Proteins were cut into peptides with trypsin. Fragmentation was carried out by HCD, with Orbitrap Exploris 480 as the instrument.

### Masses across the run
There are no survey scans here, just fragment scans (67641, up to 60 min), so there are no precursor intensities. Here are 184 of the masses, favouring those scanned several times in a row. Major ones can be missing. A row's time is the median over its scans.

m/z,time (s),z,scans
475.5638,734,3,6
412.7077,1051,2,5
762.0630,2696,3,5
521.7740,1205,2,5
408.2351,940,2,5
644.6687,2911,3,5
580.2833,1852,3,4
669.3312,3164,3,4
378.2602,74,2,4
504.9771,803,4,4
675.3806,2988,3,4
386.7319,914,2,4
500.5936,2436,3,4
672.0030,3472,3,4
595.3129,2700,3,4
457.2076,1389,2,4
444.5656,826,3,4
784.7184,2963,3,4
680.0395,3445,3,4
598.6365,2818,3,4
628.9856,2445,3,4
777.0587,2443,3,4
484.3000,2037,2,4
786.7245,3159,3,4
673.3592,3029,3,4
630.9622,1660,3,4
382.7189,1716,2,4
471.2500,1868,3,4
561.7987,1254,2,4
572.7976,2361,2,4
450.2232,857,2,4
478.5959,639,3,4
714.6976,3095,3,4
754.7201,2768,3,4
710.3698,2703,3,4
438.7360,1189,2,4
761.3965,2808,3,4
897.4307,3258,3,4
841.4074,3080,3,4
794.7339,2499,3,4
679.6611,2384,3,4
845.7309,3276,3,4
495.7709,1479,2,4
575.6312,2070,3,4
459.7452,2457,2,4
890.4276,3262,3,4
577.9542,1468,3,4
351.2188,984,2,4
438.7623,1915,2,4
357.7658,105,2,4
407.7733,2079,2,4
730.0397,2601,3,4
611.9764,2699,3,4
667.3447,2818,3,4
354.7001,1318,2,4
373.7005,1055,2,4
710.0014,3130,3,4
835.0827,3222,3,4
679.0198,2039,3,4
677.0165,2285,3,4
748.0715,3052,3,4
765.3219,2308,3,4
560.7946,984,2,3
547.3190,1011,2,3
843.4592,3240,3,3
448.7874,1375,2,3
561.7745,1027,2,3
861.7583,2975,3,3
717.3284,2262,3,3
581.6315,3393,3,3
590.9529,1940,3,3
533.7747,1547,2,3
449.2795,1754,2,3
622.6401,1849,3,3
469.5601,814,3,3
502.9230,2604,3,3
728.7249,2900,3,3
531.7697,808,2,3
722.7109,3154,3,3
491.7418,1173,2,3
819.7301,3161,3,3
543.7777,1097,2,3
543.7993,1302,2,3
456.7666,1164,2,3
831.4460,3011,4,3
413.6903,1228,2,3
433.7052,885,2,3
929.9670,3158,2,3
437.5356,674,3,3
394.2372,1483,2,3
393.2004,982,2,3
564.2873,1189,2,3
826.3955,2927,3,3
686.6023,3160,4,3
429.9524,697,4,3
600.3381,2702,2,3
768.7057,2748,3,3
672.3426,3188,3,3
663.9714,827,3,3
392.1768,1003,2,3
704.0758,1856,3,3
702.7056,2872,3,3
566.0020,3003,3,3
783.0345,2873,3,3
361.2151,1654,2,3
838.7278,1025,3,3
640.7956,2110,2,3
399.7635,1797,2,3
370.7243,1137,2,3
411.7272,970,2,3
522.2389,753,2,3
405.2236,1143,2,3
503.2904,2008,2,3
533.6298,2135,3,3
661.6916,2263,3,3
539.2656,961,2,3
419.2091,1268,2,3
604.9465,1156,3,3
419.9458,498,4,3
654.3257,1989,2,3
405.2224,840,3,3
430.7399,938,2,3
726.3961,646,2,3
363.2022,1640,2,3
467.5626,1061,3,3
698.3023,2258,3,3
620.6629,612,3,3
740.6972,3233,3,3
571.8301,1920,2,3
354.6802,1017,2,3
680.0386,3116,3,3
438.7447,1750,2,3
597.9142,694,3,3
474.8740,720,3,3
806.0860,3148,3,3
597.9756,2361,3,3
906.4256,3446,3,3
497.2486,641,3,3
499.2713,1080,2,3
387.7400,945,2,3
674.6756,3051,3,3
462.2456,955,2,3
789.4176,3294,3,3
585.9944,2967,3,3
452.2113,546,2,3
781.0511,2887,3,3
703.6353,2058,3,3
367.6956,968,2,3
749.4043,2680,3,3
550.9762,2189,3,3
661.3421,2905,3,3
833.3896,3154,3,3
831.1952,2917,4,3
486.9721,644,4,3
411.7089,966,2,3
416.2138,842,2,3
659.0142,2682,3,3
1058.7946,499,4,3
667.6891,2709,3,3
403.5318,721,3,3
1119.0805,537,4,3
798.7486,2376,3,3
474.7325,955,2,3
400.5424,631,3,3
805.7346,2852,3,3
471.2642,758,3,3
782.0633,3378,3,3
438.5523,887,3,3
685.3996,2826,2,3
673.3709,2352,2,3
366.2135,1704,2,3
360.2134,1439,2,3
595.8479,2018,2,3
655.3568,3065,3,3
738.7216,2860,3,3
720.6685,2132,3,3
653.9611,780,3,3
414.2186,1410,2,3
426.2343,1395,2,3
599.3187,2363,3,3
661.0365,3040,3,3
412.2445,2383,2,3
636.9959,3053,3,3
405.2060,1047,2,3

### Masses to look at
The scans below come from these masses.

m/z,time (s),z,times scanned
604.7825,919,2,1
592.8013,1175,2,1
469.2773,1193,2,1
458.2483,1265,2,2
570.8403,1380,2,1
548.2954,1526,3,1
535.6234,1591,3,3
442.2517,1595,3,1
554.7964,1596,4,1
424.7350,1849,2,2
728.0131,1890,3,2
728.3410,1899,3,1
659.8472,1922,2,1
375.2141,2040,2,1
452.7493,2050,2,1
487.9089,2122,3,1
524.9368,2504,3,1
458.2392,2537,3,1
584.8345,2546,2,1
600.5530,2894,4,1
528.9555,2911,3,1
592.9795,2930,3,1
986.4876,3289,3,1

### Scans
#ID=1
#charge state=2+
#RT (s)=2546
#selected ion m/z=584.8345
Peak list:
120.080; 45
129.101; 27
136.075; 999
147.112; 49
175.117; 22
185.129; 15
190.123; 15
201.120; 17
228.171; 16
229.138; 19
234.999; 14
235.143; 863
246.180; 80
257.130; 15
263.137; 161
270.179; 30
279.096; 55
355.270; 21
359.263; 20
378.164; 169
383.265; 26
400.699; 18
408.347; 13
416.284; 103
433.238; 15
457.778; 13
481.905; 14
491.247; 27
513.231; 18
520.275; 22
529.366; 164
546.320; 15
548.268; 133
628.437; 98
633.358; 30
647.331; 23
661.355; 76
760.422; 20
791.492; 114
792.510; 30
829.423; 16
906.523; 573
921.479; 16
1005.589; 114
Matches: {"YVDYVLGIVK": "99%"}
Fragment matches: y1 at 147.112 | y2 at 246.180 | y3 at 359.263 | y4 at 416.284 | y5 at 529.366 | y6 at 628.437 | y7 at 791.492 | y8 at 906.523 | y9 at 1005.589 | b2 at 263.137 | b3 at 378.164 | y1-H2O at 129.101 | y2-H2O at 228.171 | a2 at 235.143 | internal-VLG at 270.179 | internal-DY at 279.096 | internal-VLGI at 383.265 | internal-YVLG at 433.238 | internal-DYVL at 491.247 | imm(Y) at 136.075

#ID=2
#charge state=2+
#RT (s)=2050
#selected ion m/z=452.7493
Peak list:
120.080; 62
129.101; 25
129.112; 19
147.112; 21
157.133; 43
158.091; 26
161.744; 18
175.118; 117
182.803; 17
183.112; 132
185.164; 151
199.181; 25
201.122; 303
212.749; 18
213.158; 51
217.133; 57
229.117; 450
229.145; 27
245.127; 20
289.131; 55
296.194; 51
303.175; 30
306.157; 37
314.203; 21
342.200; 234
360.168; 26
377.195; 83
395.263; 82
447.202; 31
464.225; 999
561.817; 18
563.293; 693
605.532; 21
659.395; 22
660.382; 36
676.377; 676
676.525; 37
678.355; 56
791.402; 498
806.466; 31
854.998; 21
Matches: {"LDLVSAMR": "99%"}
Fragment matches: y1 at 175.118 | y2 at 306.157 | y3 at 377.195 | y4 at 464.225 | y5 at 563.293 | y6 at 676.377 | y7 at 791.402 | b2 at 229.117 | b3 at 342.200 | y1-NH3 at 158.091 | y2-NH3 at 289.131 | y3-NH3 at 360.168 | y4-NH3 at 447.202 | a2 at 201.122 | a3 at 314.203 | internal-LV-CO at 185.164 | internal-LV at 213.158 | imm(R) at 129.112

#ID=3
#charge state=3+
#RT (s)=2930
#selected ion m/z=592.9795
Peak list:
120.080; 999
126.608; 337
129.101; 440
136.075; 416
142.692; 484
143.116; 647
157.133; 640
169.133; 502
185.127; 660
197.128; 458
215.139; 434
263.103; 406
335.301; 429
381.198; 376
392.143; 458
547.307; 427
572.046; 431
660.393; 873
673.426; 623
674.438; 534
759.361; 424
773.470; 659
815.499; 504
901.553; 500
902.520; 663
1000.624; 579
Matches: {"FDELSPSVELLETGIK": "90%"}
Fragment matches: y5 at 547.307 | y6 at 660.393 | y7 at 773.470 | y8 at 902.520 | b2 at 263.103 | b3 at 392.143 | y1-H2O at 129.101 | imm(F) at 120.080

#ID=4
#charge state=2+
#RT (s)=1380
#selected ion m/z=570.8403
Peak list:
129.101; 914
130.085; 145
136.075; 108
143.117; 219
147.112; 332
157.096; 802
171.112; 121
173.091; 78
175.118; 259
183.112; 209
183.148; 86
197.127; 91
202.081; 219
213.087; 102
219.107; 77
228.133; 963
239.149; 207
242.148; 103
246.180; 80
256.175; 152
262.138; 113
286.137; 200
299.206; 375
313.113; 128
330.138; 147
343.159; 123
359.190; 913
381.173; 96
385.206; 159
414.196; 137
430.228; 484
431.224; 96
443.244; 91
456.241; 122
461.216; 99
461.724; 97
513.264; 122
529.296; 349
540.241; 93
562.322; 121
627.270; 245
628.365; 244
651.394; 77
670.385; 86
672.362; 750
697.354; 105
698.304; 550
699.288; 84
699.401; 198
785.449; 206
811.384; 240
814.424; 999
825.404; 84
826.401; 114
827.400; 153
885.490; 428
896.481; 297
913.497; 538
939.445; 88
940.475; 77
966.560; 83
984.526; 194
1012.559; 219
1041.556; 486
Matches: {"KVQLPGNLGSK": "99%"}
Fragment matches: y1 at 147.112 | y7 at 672.362 | y8 at 785.449 | y9 at 913.497 | y10 at 1012.559 | y1-H2O at 129.101 | y1-NH3 at 130.085 | y9-NH3 at 896.481 | precursor-NH3++ at 562.322
Further peaks fit a co-eluting peptide: VGAVDAVVAPDK, 2+, precursor 570.82. Ions: b2 at 157.096 | b3 at 228.133 | y2 at 262.138 | y3 at 359.190 | y4 at 430.228 | b6 at 513.264 | y5 at 529.296 | y6 at 628.365 | y7 at 699.401 | y8 at 814.424 | y10 at 984.526 | y11 at 1041.556

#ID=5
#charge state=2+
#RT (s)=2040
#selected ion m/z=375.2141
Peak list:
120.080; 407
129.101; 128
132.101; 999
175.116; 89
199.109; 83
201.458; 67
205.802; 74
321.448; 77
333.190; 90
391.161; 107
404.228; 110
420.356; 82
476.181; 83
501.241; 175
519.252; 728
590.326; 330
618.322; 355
Matches: {"KGFADVL": "99%"}
Fragment matches: y1 at 132.101 | b3 at 333.190 | b4 at 404.228 | b5 at 519.252 | b6 at 618.322 | b5-H2O at 501.241 | a6 at 590.326 | internal-GFAD at 391.161 | imm(F) at 120.080

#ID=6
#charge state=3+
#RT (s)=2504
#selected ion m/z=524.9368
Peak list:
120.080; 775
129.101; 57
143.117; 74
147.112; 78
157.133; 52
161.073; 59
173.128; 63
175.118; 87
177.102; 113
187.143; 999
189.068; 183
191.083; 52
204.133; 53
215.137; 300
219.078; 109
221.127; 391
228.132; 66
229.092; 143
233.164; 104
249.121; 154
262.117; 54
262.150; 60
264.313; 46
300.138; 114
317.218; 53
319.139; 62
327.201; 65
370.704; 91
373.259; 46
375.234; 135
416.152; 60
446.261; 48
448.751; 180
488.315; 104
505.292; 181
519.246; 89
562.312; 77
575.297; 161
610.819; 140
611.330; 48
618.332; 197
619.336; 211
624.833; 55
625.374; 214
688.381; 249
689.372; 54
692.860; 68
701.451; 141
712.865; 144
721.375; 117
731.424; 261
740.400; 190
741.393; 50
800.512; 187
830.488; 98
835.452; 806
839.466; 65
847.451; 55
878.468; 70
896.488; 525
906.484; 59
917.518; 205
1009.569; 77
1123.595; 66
Matches: {"MGFNNLGVDHLLSR": "99%"}
Fragment matches: y1 at 175.118 | y2 at 262.150 | y3 at 375.234 | y4 at 488.315 | y5 at 625.374 | y6 at 740.400 | y6++ at 370.704 | y7 at 839.466 | y8 at 896.488 | y8++ at 448.751 | y9 at 1009.569 | y9++ at 505.292 | y10++ at 562.312 | y11++ at 619.336 | y12++ at 692.860 | y13++ at 721.375 | b2 at 189.068 | y8-H2O at 878.468 | y11-NH3++ at 610.819 | y13-NH3++ at 712.865 | a2 at 161.073 | internal-GFN at 319.139 | imm(F) at 120.080

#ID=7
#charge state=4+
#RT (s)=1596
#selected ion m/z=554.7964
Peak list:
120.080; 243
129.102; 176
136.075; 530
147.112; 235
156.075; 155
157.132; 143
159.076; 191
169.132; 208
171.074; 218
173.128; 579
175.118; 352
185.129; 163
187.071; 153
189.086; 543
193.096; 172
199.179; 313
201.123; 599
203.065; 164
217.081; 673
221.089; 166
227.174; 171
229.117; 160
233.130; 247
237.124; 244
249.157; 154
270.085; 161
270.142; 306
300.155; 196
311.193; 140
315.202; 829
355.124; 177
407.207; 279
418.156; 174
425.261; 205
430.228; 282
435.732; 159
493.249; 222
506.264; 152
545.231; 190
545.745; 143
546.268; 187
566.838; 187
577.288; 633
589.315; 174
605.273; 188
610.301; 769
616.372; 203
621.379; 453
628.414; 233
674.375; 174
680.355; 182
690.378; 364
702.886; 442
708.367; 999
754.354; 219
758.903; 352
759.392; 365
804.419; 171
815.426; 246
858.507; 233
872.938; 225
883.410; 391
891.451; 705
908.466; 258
Matches: {"ISSIADITPVPHN[Deamidated]GC[Carbamidomethyl]RPPKR": "95%"}
Fragment matches: y1 at 175.118 | y7++ at 435.732 | y8++ at 493.249 | y10++ at 610.301 | y10+++ at 407.207 | y12++ at 708.367 | y13++ at 758.903 | y13+++ at 506.264 | y14++ at 815.426 | y15++ at 872.938 | y16++ at 908.466 | b2 at 201.123 | b3-H2O at 270.142 | a2 at 173.128 | internal-IAD at 300.155 | internal-PVPHN[Deamidated] at 546.268

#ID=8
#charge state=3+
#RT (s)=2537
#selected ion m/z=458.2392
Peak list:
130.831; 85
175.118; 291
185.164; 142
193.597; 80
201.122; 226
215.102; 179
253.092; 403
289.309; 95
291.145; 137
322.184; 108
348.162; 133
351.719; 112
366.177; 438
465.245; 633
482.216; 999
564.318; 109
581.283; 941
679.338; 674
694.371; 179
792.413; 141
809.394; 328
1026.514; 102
Matches: {"HDVVLDIVC[Carbamidomethyl]FR": "98%"}
Fragment matches: y1 at 175.118 | y2 at 322.184 | y3 at 482.216 | y4 at 581.283 | y4++ at 291.145 | y5 at 694.371 | y6 at 809.394 | b2 at 253.092 | b6 at 679.338 | internal-DV at 215.102

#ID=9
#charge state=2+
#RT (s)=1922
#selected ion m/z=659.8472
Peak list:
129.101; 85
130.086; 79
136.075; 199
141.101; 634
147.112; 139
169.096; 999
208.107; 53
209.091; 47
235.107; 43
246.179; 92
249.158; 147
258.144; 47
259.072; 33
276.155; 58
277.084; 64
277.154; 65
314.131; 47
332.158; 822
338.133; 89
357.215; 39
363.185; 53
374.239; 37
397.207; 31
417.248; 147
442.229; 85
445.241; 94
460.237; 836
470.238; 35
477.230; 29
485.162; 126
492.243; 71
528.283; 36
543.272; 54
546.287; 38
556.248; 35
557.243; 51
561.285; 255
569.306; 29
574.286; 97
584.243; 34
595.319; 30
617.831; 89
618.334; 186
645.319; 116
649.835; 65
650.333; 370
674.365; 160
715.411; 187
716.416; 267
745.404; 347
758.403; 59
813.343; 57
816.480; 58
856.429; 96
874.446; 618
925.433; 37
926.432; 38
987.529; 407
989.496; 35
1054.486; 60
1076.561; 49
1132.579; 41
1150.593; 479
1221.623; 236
Matches: {"PAYIEALTPSEK": "99%"}
Fragment matches: y1 at 147.112 | y2 at 276.155 | y3 at 363.185 | y4 at 460.237 | y5 at 561.285 | y6 at 674.365 | y7 at 745.404 | y8 at 874.446 | y9 at 987.529 | y10 at 1150.593 | y11 at 1221.623 | b2 at 169.096 | b3 at 332.158 | b4 at 445.241 | b5 at 574.286 | b6 at 645.319 | b7 at 758.403 | y1-H2O at 129.101 | y1-NH3 at 130.086 | y2-H2O at 258.144 | y4-H2O at 442.229 | y5-H2O at 543.272 | y8-H2O at 856.429 | y10-H2O at 1132.579 | a2 at 141.101 | a4 at 417.248 | a5 at 546.287 | internal-AY at 235.107 | internal-YI-CO at 249.158 | internal-YI at 277.154 | internal-PSE at 314.131 | internal-AYIE at 477.230 | imm(Y) at 136.075

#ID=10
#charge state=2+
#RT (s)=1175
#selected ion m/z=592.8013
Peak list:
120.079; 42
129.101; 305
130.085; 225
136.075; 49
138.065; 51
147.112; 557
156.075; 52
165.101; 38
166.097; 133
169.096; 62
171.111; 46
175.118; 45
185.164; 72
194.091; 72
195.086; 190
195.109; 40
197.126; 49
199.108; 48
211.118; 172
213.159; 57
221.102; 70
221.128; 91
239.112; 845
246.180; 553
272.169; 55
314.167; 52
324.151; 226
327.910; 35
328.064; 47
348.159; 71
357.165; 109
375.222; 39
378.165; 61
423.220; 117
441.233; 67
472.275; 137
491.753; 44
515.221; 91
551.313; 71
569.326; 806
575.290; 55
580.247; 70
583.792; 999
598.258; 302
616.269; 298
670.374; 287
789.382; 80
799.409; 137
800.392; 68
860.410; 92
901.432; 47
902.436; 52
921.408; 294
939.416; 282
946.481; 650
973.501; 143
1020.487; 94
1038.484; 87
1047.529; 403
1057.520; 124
Matches: {"HTFETPPEVK": "99%"}
Fragment matches: y1 at 147.112 | y2 at 246.180 | y3 at 375.222 | y4 at 472.275 | y5 at 569.326 | y6 at 670.374 | y7 at 799.409 | y8 at 946.481 | y9 at 1047.529 | b2 at 239.112 | b4 at 515.221 | b5 at 616.269 | b6++ at 357.165 | b8 at 939.416 | b9 at 1038.484 | y1-H2O at 129.101 | y1-NH3 at 130.085 | y5-H2O at 551.313 | b2-H2O at 221.102 | b5-H2O at 598.258 | b6-H2O++ at 348.159 | b8-H2O at 921.408 | a2 at 211.118 | precursor-H2O++ at 583.792 | internal-TP-CO at 171.111 | internal-TP at 199.108 | internal-PPE at 324.151 | internal-TFE at 378.165 | internal-PPEV at 423.220 | imm(F) at 120.079

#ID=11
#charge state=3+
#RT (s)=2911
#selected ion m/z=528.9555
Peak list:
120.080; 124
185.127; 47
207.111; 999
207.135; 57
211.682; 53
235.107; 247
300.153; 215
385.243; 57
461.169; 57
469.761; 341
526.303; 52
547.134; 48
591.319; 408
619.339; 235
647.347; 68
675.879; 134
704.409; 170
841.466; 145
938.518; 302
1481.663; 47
Matches: {"SFLADLPHLPGVYR": "99%"}
Fragment matches: y5 at 591.319 | y6 at 704.409 | y7 at 841.466 | y8 at 938.518 | y8++ at 469.761 | y9++ at 526.303 | y11++ at 619.339 | y12++ at 675.879 | b2 at 235.107 | b6 at 647.347 | a2 at 207.111 | internal-LA at 185.127 | internal-LAD at 300.153 | imm(F) at 120.080

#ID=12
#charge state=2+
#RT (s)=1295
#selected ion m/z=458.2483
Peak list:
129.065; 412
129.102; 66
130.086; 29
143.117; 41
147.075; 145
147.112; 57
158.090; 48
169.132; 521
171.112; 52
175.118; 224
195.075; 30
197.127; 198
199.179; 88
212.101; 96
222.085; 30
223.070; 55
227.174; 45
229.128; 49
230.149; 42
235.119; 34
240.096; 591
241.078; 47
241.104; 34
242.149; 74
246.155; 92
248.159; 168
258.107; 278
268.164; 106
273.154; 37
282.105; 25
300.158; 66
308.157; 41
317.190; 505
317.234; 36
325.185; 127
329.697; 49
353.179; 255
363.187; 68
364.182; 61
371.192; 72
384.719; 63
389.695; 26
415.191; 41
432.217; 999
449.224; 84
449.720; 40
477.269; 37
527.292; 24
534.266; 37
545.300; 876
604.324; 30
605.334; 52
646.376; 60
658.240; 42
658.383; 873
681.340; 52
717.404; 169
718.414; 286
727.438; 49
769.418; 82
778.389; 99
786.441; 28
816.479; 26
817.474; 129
Matches: {"EQLLDAAR": "98%"}
Fragment matches: y1 at 175.118 | y2 at 246.155 | y3 at 317.190 | y4 at 432.217 | y5 at 545.300 | y5++ at 273.154 | y6 at 658.383 | y6++ at 329.697 | y7 at 786.441 | b2 at 258.107 | b3 at 371.192 | y1-NH3 at 158.090 | y2-NH3 at 229.128 | y4-NH3 at 415.191 | y5-H2O at 527.292 | y7-NH3 at 769.418 | y7-H2O++ at 384.719 | b2-H2O at 240.096 | b2-NH3 at 241.078 | b3-H2O at 353.179 | internal-LL-CO at 199.179 | internal-LL at 227.174 | internal-QL at 242.149

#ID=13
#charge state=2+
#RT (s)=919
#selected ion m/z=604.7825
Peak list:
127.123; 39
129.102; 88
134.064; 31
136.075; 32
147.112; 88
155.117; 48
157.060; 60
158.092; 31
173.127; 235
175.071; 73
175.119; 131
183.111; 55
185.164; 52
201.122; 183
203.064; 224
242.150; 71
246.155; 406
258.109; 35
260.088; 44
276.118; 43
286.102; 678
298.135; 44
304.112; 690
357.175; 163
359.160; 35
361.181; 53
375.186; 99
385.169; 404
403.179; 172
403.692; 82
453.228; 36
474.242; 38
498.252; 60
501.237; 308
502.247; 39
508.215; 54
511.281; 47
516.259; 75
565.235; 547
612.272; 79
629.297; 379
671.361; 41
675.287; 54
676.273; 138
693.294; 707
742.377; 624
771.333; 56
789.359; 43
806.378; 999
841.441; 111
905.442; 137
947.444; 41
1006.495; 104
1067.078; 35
Matches: {"SDTVLQGM[Oxidation]DAR": "99%"}
Fragment matches: y1 at 175.119 | y2 at 246.155 | y3 at 361.181 | y4 at 508.215 | y5 at 565.235 | y6 at 693.294 | y7 at 806.378 | y7++ at 403.692 | y8 at 905.442 | y8++ at 453.228 | y9 at 1006.495 | b2 at 203.064 | b3 at 304.112 | b4 at 403.179 | b5 at 516.259 | y1-NH3 at 158.092 | y5-CH4SO at 501.237 | y6-CH4SO at 629.297 | y6-H2O at 675.287 | y6-NH3 at 676.273 | y7-CH4SO at 742.377 | y7-NH3 at 789.359 | b3-H2O at 286.102 | b4-H2O at 385.169 | b5-H2O at 498.252 | a2 at 175.071 | a3 at 276.118 | a4 at 375.186 | internal-TV-CO at 173.127 | internal-TV-H2O at 183.111 | internal-TV at 201.122 | internal-LQ at 242.150

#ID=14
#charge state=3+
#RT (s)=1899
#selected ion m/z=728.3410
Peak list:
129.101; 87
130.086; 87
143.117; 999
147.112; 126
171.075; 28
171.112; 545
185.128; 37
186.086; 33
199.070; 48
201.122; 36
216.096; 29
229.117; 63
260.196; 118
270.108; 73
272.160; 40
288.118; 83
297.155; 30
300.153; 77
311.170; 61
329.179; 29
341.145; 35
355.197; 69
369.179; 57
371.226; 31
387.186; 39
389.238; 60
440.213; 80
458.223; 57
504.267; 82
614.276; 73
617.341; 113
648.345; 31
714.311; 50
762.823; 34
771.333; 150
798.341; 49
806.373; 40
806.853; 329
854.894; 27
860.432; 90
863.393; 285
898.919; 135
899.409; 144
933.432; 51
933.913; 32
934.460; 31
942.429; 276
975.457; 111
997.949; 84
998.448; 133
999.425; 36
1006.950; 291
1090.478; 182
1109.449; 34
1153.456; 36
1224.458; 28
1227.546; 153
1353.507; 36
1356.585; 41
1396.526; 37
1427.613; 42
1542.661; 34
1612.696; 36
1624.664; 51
Matches: {"AVESAIANAEHN[Deamidated]DGADIDELK": "99%"}
Fragment matches: y1 at 147.112 | y2 at 260.196 | y3 at 389.238 | y4 at 504.267 | y5 at 617.341 | y8 at 860.432 | y9 at 975.457 | y10 at 1090.478 | y11 at 1227.546 | y11++ at 614.276 | y12 at 1356.585 | y13 at 1427.613 | y13++ at 714.311 | y14++ at 771.333 | y15 at 1612.696 | y15++ at 806.853 | y16++ at 863.393 | y17++ at 898.919 | y18++ at 942.429 | y19++ at 1006.950 | b2 at 171.112 | b3 at 300.153 | b4 at 387.186 | b5 at 458.223 | y1-H2O at 129.101 | y1-NH3 at 130.086 | y3-H2O at 371.226 | y14-NH3++ at 762.823 | y15-NH3++ at 798.341 | y18-H2O++ at 933.432 | y18-NH3++ at 933.913 | y19-H2O++ at 997.949 | y19-NH3++ at 998.448 | b4-H2O at 369.179 | b5-H2O at 440.213 | a2 at 143.117 | a3 at 272.160 | internal-AI at 185.128 | internal-AN at 186.086 | internal-VE-CO at 201.122 | internal-VE at 229.117 | internal-ESA-H2O at 270.108 | internal-ESA at 288.118

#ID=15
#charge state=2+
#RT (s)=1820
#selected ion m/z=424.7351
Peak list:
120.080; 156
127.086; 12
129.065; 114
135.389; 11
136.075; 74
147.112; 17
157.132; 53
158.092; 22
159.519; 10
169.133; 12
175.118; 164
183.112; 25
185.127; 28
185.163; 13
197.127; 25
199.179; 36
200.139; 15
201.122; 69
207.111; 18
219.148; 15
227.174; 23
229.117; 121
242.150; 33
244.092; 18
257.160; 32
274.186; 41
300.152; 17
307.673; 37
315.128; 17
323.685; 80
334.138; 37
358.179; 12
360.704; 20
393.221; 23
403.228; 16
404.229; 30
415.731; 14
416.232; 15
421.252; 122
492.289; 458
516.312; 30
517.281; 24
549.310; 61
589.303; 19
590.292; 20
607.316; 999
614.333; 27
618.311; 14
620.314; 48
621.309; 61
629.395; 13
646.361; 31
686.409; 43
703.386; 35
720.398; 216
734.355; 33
Matches: {"GAIDAFVR": "99%"}
Fragment matches: y1 at 175.118 | y2 at 274.186 | y3 at 421.252 | y4 at 492.289 | y5 at 607.316 | y6 at 720.398 | y6++ at 360.704 | b2 at 129.065 | b3 at 242.150 | y1-NH3 at 158.092 | y2-NH3 at 257.160 | y3-NH3 at 404.229 | y5-H2O at 589.303 | y5-NH3 at 590.292 | precursor-H2O++ at 415.731 | internal-AI-CO at 157.132 | internal-AI at 185.127 | internal-ID-CO at 201.122 | internal-ID at 229.117 | internal-AID at 300.152 | internal-DAF at 334.138 | imm(F) at 120.080 | precursor-H2O++ isotope at 416.232

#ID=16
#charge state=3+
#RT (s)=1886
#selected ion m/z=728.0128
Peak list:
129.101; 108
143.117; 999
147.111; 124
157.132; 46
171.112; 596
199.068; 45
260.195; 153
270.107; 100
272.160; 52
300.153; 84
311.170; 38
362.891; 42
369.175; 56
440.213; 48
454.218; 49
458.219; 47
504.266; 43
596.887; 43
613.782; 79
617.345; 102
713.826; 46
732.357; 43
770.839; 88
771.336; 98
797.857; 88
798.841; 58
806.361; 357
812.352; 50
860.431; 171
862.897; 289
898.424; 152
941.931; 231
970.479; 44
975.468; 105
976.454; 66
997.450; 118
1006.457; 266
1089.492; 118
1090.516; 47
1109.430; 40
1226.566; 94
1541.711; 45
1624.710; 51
Against scan 14, the neutral mass is about 0.98 Da lighter. Recurring here: that scan's b3, b5, y1, y2, y4, y5, y8 and y9. Shifted by that mass, divided by the ion's charge: that scan's y10 to 1089.492, y11 to 1226.566, y11++ to 613.782, y13++ to 713.826, y14++ to 770.839.
Matches: {"AVESAIANAEHNDGADIDELK": "99%"}
Fragment matches: y1 at 147.111 | y2 at 260.195 | y4 at 504.266 | y5 at 617.345 | y8 at 860.431 | y9 at 975.468 | y10 at 1089.492 | y11 at 1226.566 | y11++ at 613.782 | y13++ at 713.826 | y14++ at 770.839 | y15++ at 806.361 | y16++ at 862.897 | y17++ at 898.424 | y18++ at 941.931 | y19++ at 1006.457 | b2 at 171.112 | b3 at 300.153 | b5 at 458.219 | y1-H2O at 129.101 | y15-NH3++ at 797.857 | y19-H2O++ at 997.450 | b4-H2O at 369.175 | b5-H2O at 440.213 | a2 at 143.117 | a3 at 272.160 | y14++ isotope at 771.336

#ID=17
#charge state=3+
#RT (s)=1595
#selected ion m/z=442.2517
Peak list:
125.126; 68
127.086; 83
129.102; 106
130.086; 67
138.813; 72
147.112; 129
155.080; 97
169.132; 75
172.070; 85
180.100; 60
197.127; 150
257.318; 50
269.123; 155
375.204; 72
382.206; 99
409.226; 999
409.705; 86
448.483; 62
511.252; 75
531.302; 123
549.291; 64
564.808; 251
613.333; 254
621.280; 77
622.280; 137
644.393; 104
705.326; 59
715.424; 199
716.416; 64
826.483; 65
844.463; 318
Matches: {"VPGNIEAIRPMK": "99%"}
Fragment matches: y1 at 147.112 | y3 at 375.204 | y4 at 531.302 | y5 at 644.393 | y6 at 715.424 | y7 at 844.463 | y10++ at 564.808 | y11++ at 613.333 | y11+++ at 409.226 | b2 at 197.127 | y1-H2O at 129.102 | y1-NH3 at 130.086 | a2 at 169.132 | internal-PG-CO at 127.086 | internal-PG at 155.080 | internal-GN at 172.070 | internal-PGN at 269.123 | internal-PGNI at 382.206

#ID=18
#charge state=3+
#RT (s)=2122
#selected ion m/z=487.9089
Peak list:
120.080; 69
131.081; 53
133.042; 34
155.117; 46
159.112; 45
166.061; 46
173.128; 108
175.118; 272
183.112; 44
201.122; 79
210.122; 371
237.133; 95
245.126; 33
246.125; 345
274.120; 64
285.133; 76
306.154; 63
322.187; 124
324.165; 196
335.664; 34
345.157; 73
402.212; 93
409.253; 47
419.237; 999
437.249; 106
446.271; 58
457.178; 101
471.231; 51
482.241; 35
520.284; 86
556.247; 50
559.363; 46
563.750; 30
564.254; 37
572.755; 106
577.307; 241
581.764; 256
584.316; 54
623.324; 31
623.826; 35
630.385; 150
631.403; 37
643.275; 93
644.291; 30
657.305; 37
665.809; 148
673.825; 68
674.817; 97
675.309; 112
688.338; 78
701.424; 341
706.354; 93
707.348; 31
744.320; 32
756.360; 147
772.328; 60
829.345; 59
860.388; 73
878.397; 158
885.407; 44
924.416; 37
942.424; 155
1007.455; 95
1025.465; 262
Matches: {"LSVHFGDEGTPFR": "99%"}
Fragment matches: y1 at 175.118 | y2 at 322.187 | y3 at 419.237 | y3++ at 210.122 | y4 at 520.284 | y5 at 577.307 | y6 at 706.354 | y8 at 878.397 | y9 at 1025.465 | y10++ at 581.764 | y12++ at 674.817 | b2 at 201.122 | b4 at 437.249 | b5 at 584.316 | b7 at 756.360 | b8 at 885.407 | b9 at 942.424 | y3-NH3 at 402.212 | y6-H2O at 688.338 | y8-H2O at 860.388 | y9-H2O at 1007.455 | y10-H2O++ at 572.755 | y12-H2O++ at 665.809 | b2-H2O at 183.112 | b6-H2O at 623.324 | b9-H2O at 924.416 | a2 at 173.128 | a4 at 409.253 | internal-VH at 237.133 | internal-PF at 245.126 | internal-HF at 285.133 | internal-SVH-H2O at 306.154 | internal-SVH at 324.165 | internal-HFGD at 457.178 | internal-SVHF at 471.231 | imm(F) at 120.080

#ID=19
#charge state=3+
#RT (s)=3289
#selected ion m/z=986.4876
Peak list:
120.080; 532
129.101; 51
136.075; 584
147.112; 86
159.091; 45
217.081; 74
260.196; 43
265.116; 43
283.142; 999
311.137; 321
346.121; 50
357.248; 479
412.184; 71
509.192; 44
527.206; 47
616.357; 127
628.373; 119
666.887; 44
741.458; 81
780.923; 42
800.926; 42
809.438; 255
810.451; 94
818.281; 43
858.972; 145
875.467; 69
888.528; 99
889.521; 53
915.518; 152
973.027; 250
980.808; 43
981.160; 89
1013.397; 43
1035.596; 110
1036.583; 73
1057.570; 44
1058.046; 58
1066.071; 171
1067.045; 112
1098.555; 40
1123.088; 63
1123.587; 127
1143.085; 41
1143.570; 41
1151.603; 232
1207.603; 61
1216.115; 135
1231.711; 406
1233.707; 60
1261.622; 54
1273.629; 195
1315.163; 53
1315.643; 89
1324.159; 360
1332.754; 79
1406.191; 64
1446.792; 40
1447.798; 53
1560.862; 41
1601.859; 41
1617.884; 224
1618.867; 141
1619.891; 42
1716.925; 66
Matches: {"FYTDEGNWDLVGNNTPVFFIRDPLK": "99%"}
Fragment matches: y1 at 147.112 | y2 at 260.196 | y3 at 357.248 | y5 at 628.373 | y6 at 741.458 | y7 at 888.528 | y8 at 1035.596 | y10 at 1231.711 | y10++ at 616.357 | y11 at 1332.754 | y11++ at 666.887 | y12 at 1446.792 | y13 at 1560.862 | y13++ at 780.923 | y14 at 1617.884 | y14++ at 809.438 | y15 at 1716.925 | y15++ at 858.972 | y16++ at 915.518 | y17++ at 973.027 | y18++ at 1066.071 | y19++ at 1123.088 | y20++ at 1151.603 | y21++ at 1216.115 | y22++ at 1273.629 | y23++ at 1324.159 | b2 at 311.137 | b3 at 412.184 | b4 at 527.206 | b8 at 1013.397 | b24++ at 1406.191 | y1-H2O at 129.101 | y14-NH3++ at 800.926 | y18-NH3++ at 1057.570 | y20-NH3++ at 1143.085 | y21-NH3++ at 1207.603 | y23-H2O++ at 1315.163 | y23-NH3++ at 1315.643 | a2 at 283.142 | precursor-NH3+++ at 980.808 | internal-TD at 217.081 | internal-YT at 265.116 | internal-TDE at 346.121 | imm(F) at 120.080 | imm(Y) at 136.075 | imm(W) at 159.091 | y19++ isotope at 1123.587 | y12 isotope at 1447.798

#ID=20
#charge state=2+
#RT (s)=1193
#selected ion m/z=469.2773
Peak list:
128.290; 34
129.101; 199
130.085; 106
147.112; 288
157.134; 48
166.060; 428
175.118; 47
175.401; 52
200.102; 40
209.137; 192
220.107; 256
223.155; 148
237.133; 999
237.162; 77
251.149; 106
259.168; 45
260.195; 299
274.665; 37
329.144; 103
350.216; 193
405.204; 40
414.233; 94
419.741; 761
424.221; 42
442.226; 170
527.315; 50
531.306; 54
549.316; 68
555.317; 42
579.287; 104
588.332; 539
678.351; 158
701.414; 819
Matches: {"VHIGAAELK": "99%"}
Fragment matches: y1 at 147.112 | y2 at 260.195 | y5 at 531.306 | y6 at 588.332 | y7 at 701.414 | y8++ at 419.741 | b2 at 237.133 | b3 at 350.216 | b6 at 549.316 | b7 at 678.351 | y1-H2O at 129.101 | y1-NH3 at 130.085 | a2 at 209.137 | internal-GAA at 200.102 | internal-HI-CO at 223.155 | internal-HI at 251.149 | internal-GAAE at 329.144

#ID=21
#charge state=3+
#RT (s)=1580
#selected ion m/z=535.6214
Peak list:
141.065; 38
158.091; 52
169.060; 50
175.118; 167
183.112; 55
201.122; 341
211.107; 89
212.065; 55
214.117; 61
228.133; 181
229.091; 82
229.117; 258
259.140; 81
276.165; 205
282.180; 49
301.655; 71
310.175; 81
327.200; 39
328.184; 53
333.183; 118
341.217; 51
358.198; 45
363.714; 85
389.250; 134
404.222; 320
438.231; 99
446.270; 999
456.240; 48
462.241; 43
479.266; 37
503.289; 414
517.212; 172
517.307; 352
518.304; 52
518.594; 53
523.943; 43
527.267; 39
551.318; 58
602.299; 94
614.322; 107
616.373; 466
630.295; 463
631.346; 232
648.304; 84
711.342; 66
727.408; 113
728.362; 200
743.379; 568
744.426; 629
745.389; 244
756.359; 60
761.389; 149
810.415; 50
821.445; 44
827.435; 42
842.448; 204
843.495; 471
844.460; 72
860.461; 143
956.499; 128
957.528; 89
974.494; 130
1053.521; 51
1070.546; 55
Matches: unknown

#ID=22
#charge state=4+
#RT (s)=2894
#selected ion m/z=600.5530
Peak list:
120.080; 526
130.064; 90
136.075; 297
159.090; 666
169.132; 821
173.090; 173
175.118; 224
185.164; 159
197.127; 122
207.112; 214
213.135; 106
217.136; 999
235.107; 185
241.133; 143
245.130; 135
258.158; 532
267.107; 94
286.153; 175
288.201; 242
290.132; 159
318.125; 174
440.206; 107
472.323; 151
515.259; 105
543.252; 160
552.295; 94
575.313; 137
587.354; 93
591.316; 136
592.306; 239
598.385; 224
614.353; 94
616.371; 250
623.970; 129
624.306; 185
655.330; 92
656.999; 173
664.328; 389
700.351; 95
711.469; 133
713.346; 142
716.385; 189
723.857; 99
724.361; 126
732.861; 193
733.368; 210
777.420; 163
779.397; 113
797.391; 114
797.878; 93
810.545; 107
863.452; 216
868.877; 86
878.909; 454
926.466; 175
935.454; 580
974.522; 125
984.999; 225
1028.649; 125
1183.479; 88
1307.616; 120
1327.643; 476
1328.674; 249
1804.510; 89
Matches: {"IMWVLYEHPETHFEDLALR": "99%"}
Fragment matches: y1 at 175.118 | y2 at 288.201 | y4 at 472.323 | y5 at 587.354 | y6 at 716.385 | y7 at 863.452 | y11 at 1327.643 | y11++ at 664.328 | y12++ at 732.861 | y13++ at 797.391 | y14++ at 878.909 | y15+++ at 623.970 | y16++ at 984.999 | y16+++ at 656.999 | b2 at 245.130 | b7 at 935.454 | b11++ at 700.351 | y11-H2O++ at 655.330 | y12-H2O++ at 723.857 | y12-NH3++ at 724.361 | y15-H2O++ at 926.466 | a2 at 217.136 | internal-WV-CO at 258.158 | internal-EH at 267.107 | internal-WV at 286.153 | internal-MW-CO at 290.132 | internal-MW at 318.125 | internal-LYEH at 543.252 | imm(F) at 120.080 | imm(Y) at 136.075 | imm(W) at 159.090 | y15+++ isotope at 624.306 | y12++ isotope at 733.368

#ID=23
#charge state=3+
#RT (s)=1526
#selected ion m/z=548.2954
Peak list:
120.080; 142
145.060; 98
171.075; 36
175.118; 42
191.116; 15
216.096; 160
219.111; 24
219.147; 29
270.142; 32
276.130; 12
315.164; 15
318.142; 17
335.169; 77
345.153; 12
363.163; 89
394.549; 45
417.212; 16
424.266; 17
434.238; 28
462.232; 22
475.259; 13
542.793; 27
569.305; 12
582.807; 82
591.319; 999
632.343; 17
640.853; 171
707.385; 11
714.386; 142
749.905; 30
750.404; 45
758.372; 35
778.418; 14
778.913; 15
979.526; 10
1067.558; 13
Matches: {"SGAFVPGIRPGEQTAR": "99%"}
Fragment matches: y1 at 175.118 | y4 at 475.259 | y7 at 758.372 | y10++ at 542.793 | y11++ at 591.319 | y12++ at 640.853 | y13++ at 714.386 | y14++ at 749.905 | y15++ at 778.418 | b2 at 145.060 | b3 at 216.096 | b4 at 363.163 | b5 at 462.232 | y10-NH3 at 1067.558 | y11-NH3++ at 582.807 | y12-NH3++ at 632.343 | b4-H2O at 345.153 | b9-H2O++ at 434.238 | a4 at 335.169 | internal-AF-CO at 191.116 | internal-AF at 219.111 | internal-GAF at 276.130 | internal-PGIR at 424.266 | imm(F) at 120.080 | y14++ isotope at 750.404 | y15++ isotope at 778.913

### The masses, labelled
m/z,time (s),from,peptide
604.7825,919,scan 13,SDTVLQGM[Oxidation]DAR
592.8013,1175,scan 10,HTFETPPEVK
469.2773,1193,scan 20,VHIGAAELK
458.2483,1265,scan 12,EQLLDAAR
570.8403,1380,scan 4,KVQLPGNLGSK
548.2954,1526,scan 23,SGAFVPGIRPGEQTAR
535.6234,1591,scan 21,unlabelled
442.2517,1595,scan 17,VPGNIEAIRPMK
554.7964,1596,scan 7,ISSIADITPVPHN[Deamidated]GC[Carbamidomethyl]RPPKR
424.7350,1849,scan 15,GAIDAFVR
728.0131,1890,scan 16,AVESAIANAEHNDGADIDELK
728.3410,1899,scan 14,AVESAIANAEHN[Deamidated]DGADIDELK
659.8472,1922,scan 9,PAYIEALTPSEK
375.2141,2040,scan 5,KGFADVL
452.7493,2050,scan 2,LDLVSAMR
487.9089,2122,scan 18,LSVHFGDEGTPFR
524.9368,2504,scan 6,MGFNNLGVDHLLSR
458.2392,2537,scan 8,HDVVLDIVC[Carbamidomethyl]FR
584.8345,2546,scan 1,YVDYVLGIVK
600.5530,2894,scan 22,IMWVLYEHPETHFEDLALR
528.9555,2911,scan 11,SFLADLPHLPGVYR
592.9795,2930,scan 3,FDELSPSVELLETGIK
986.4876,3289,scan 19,FYTDEGNWDLVGNNTPVFFIRDPLK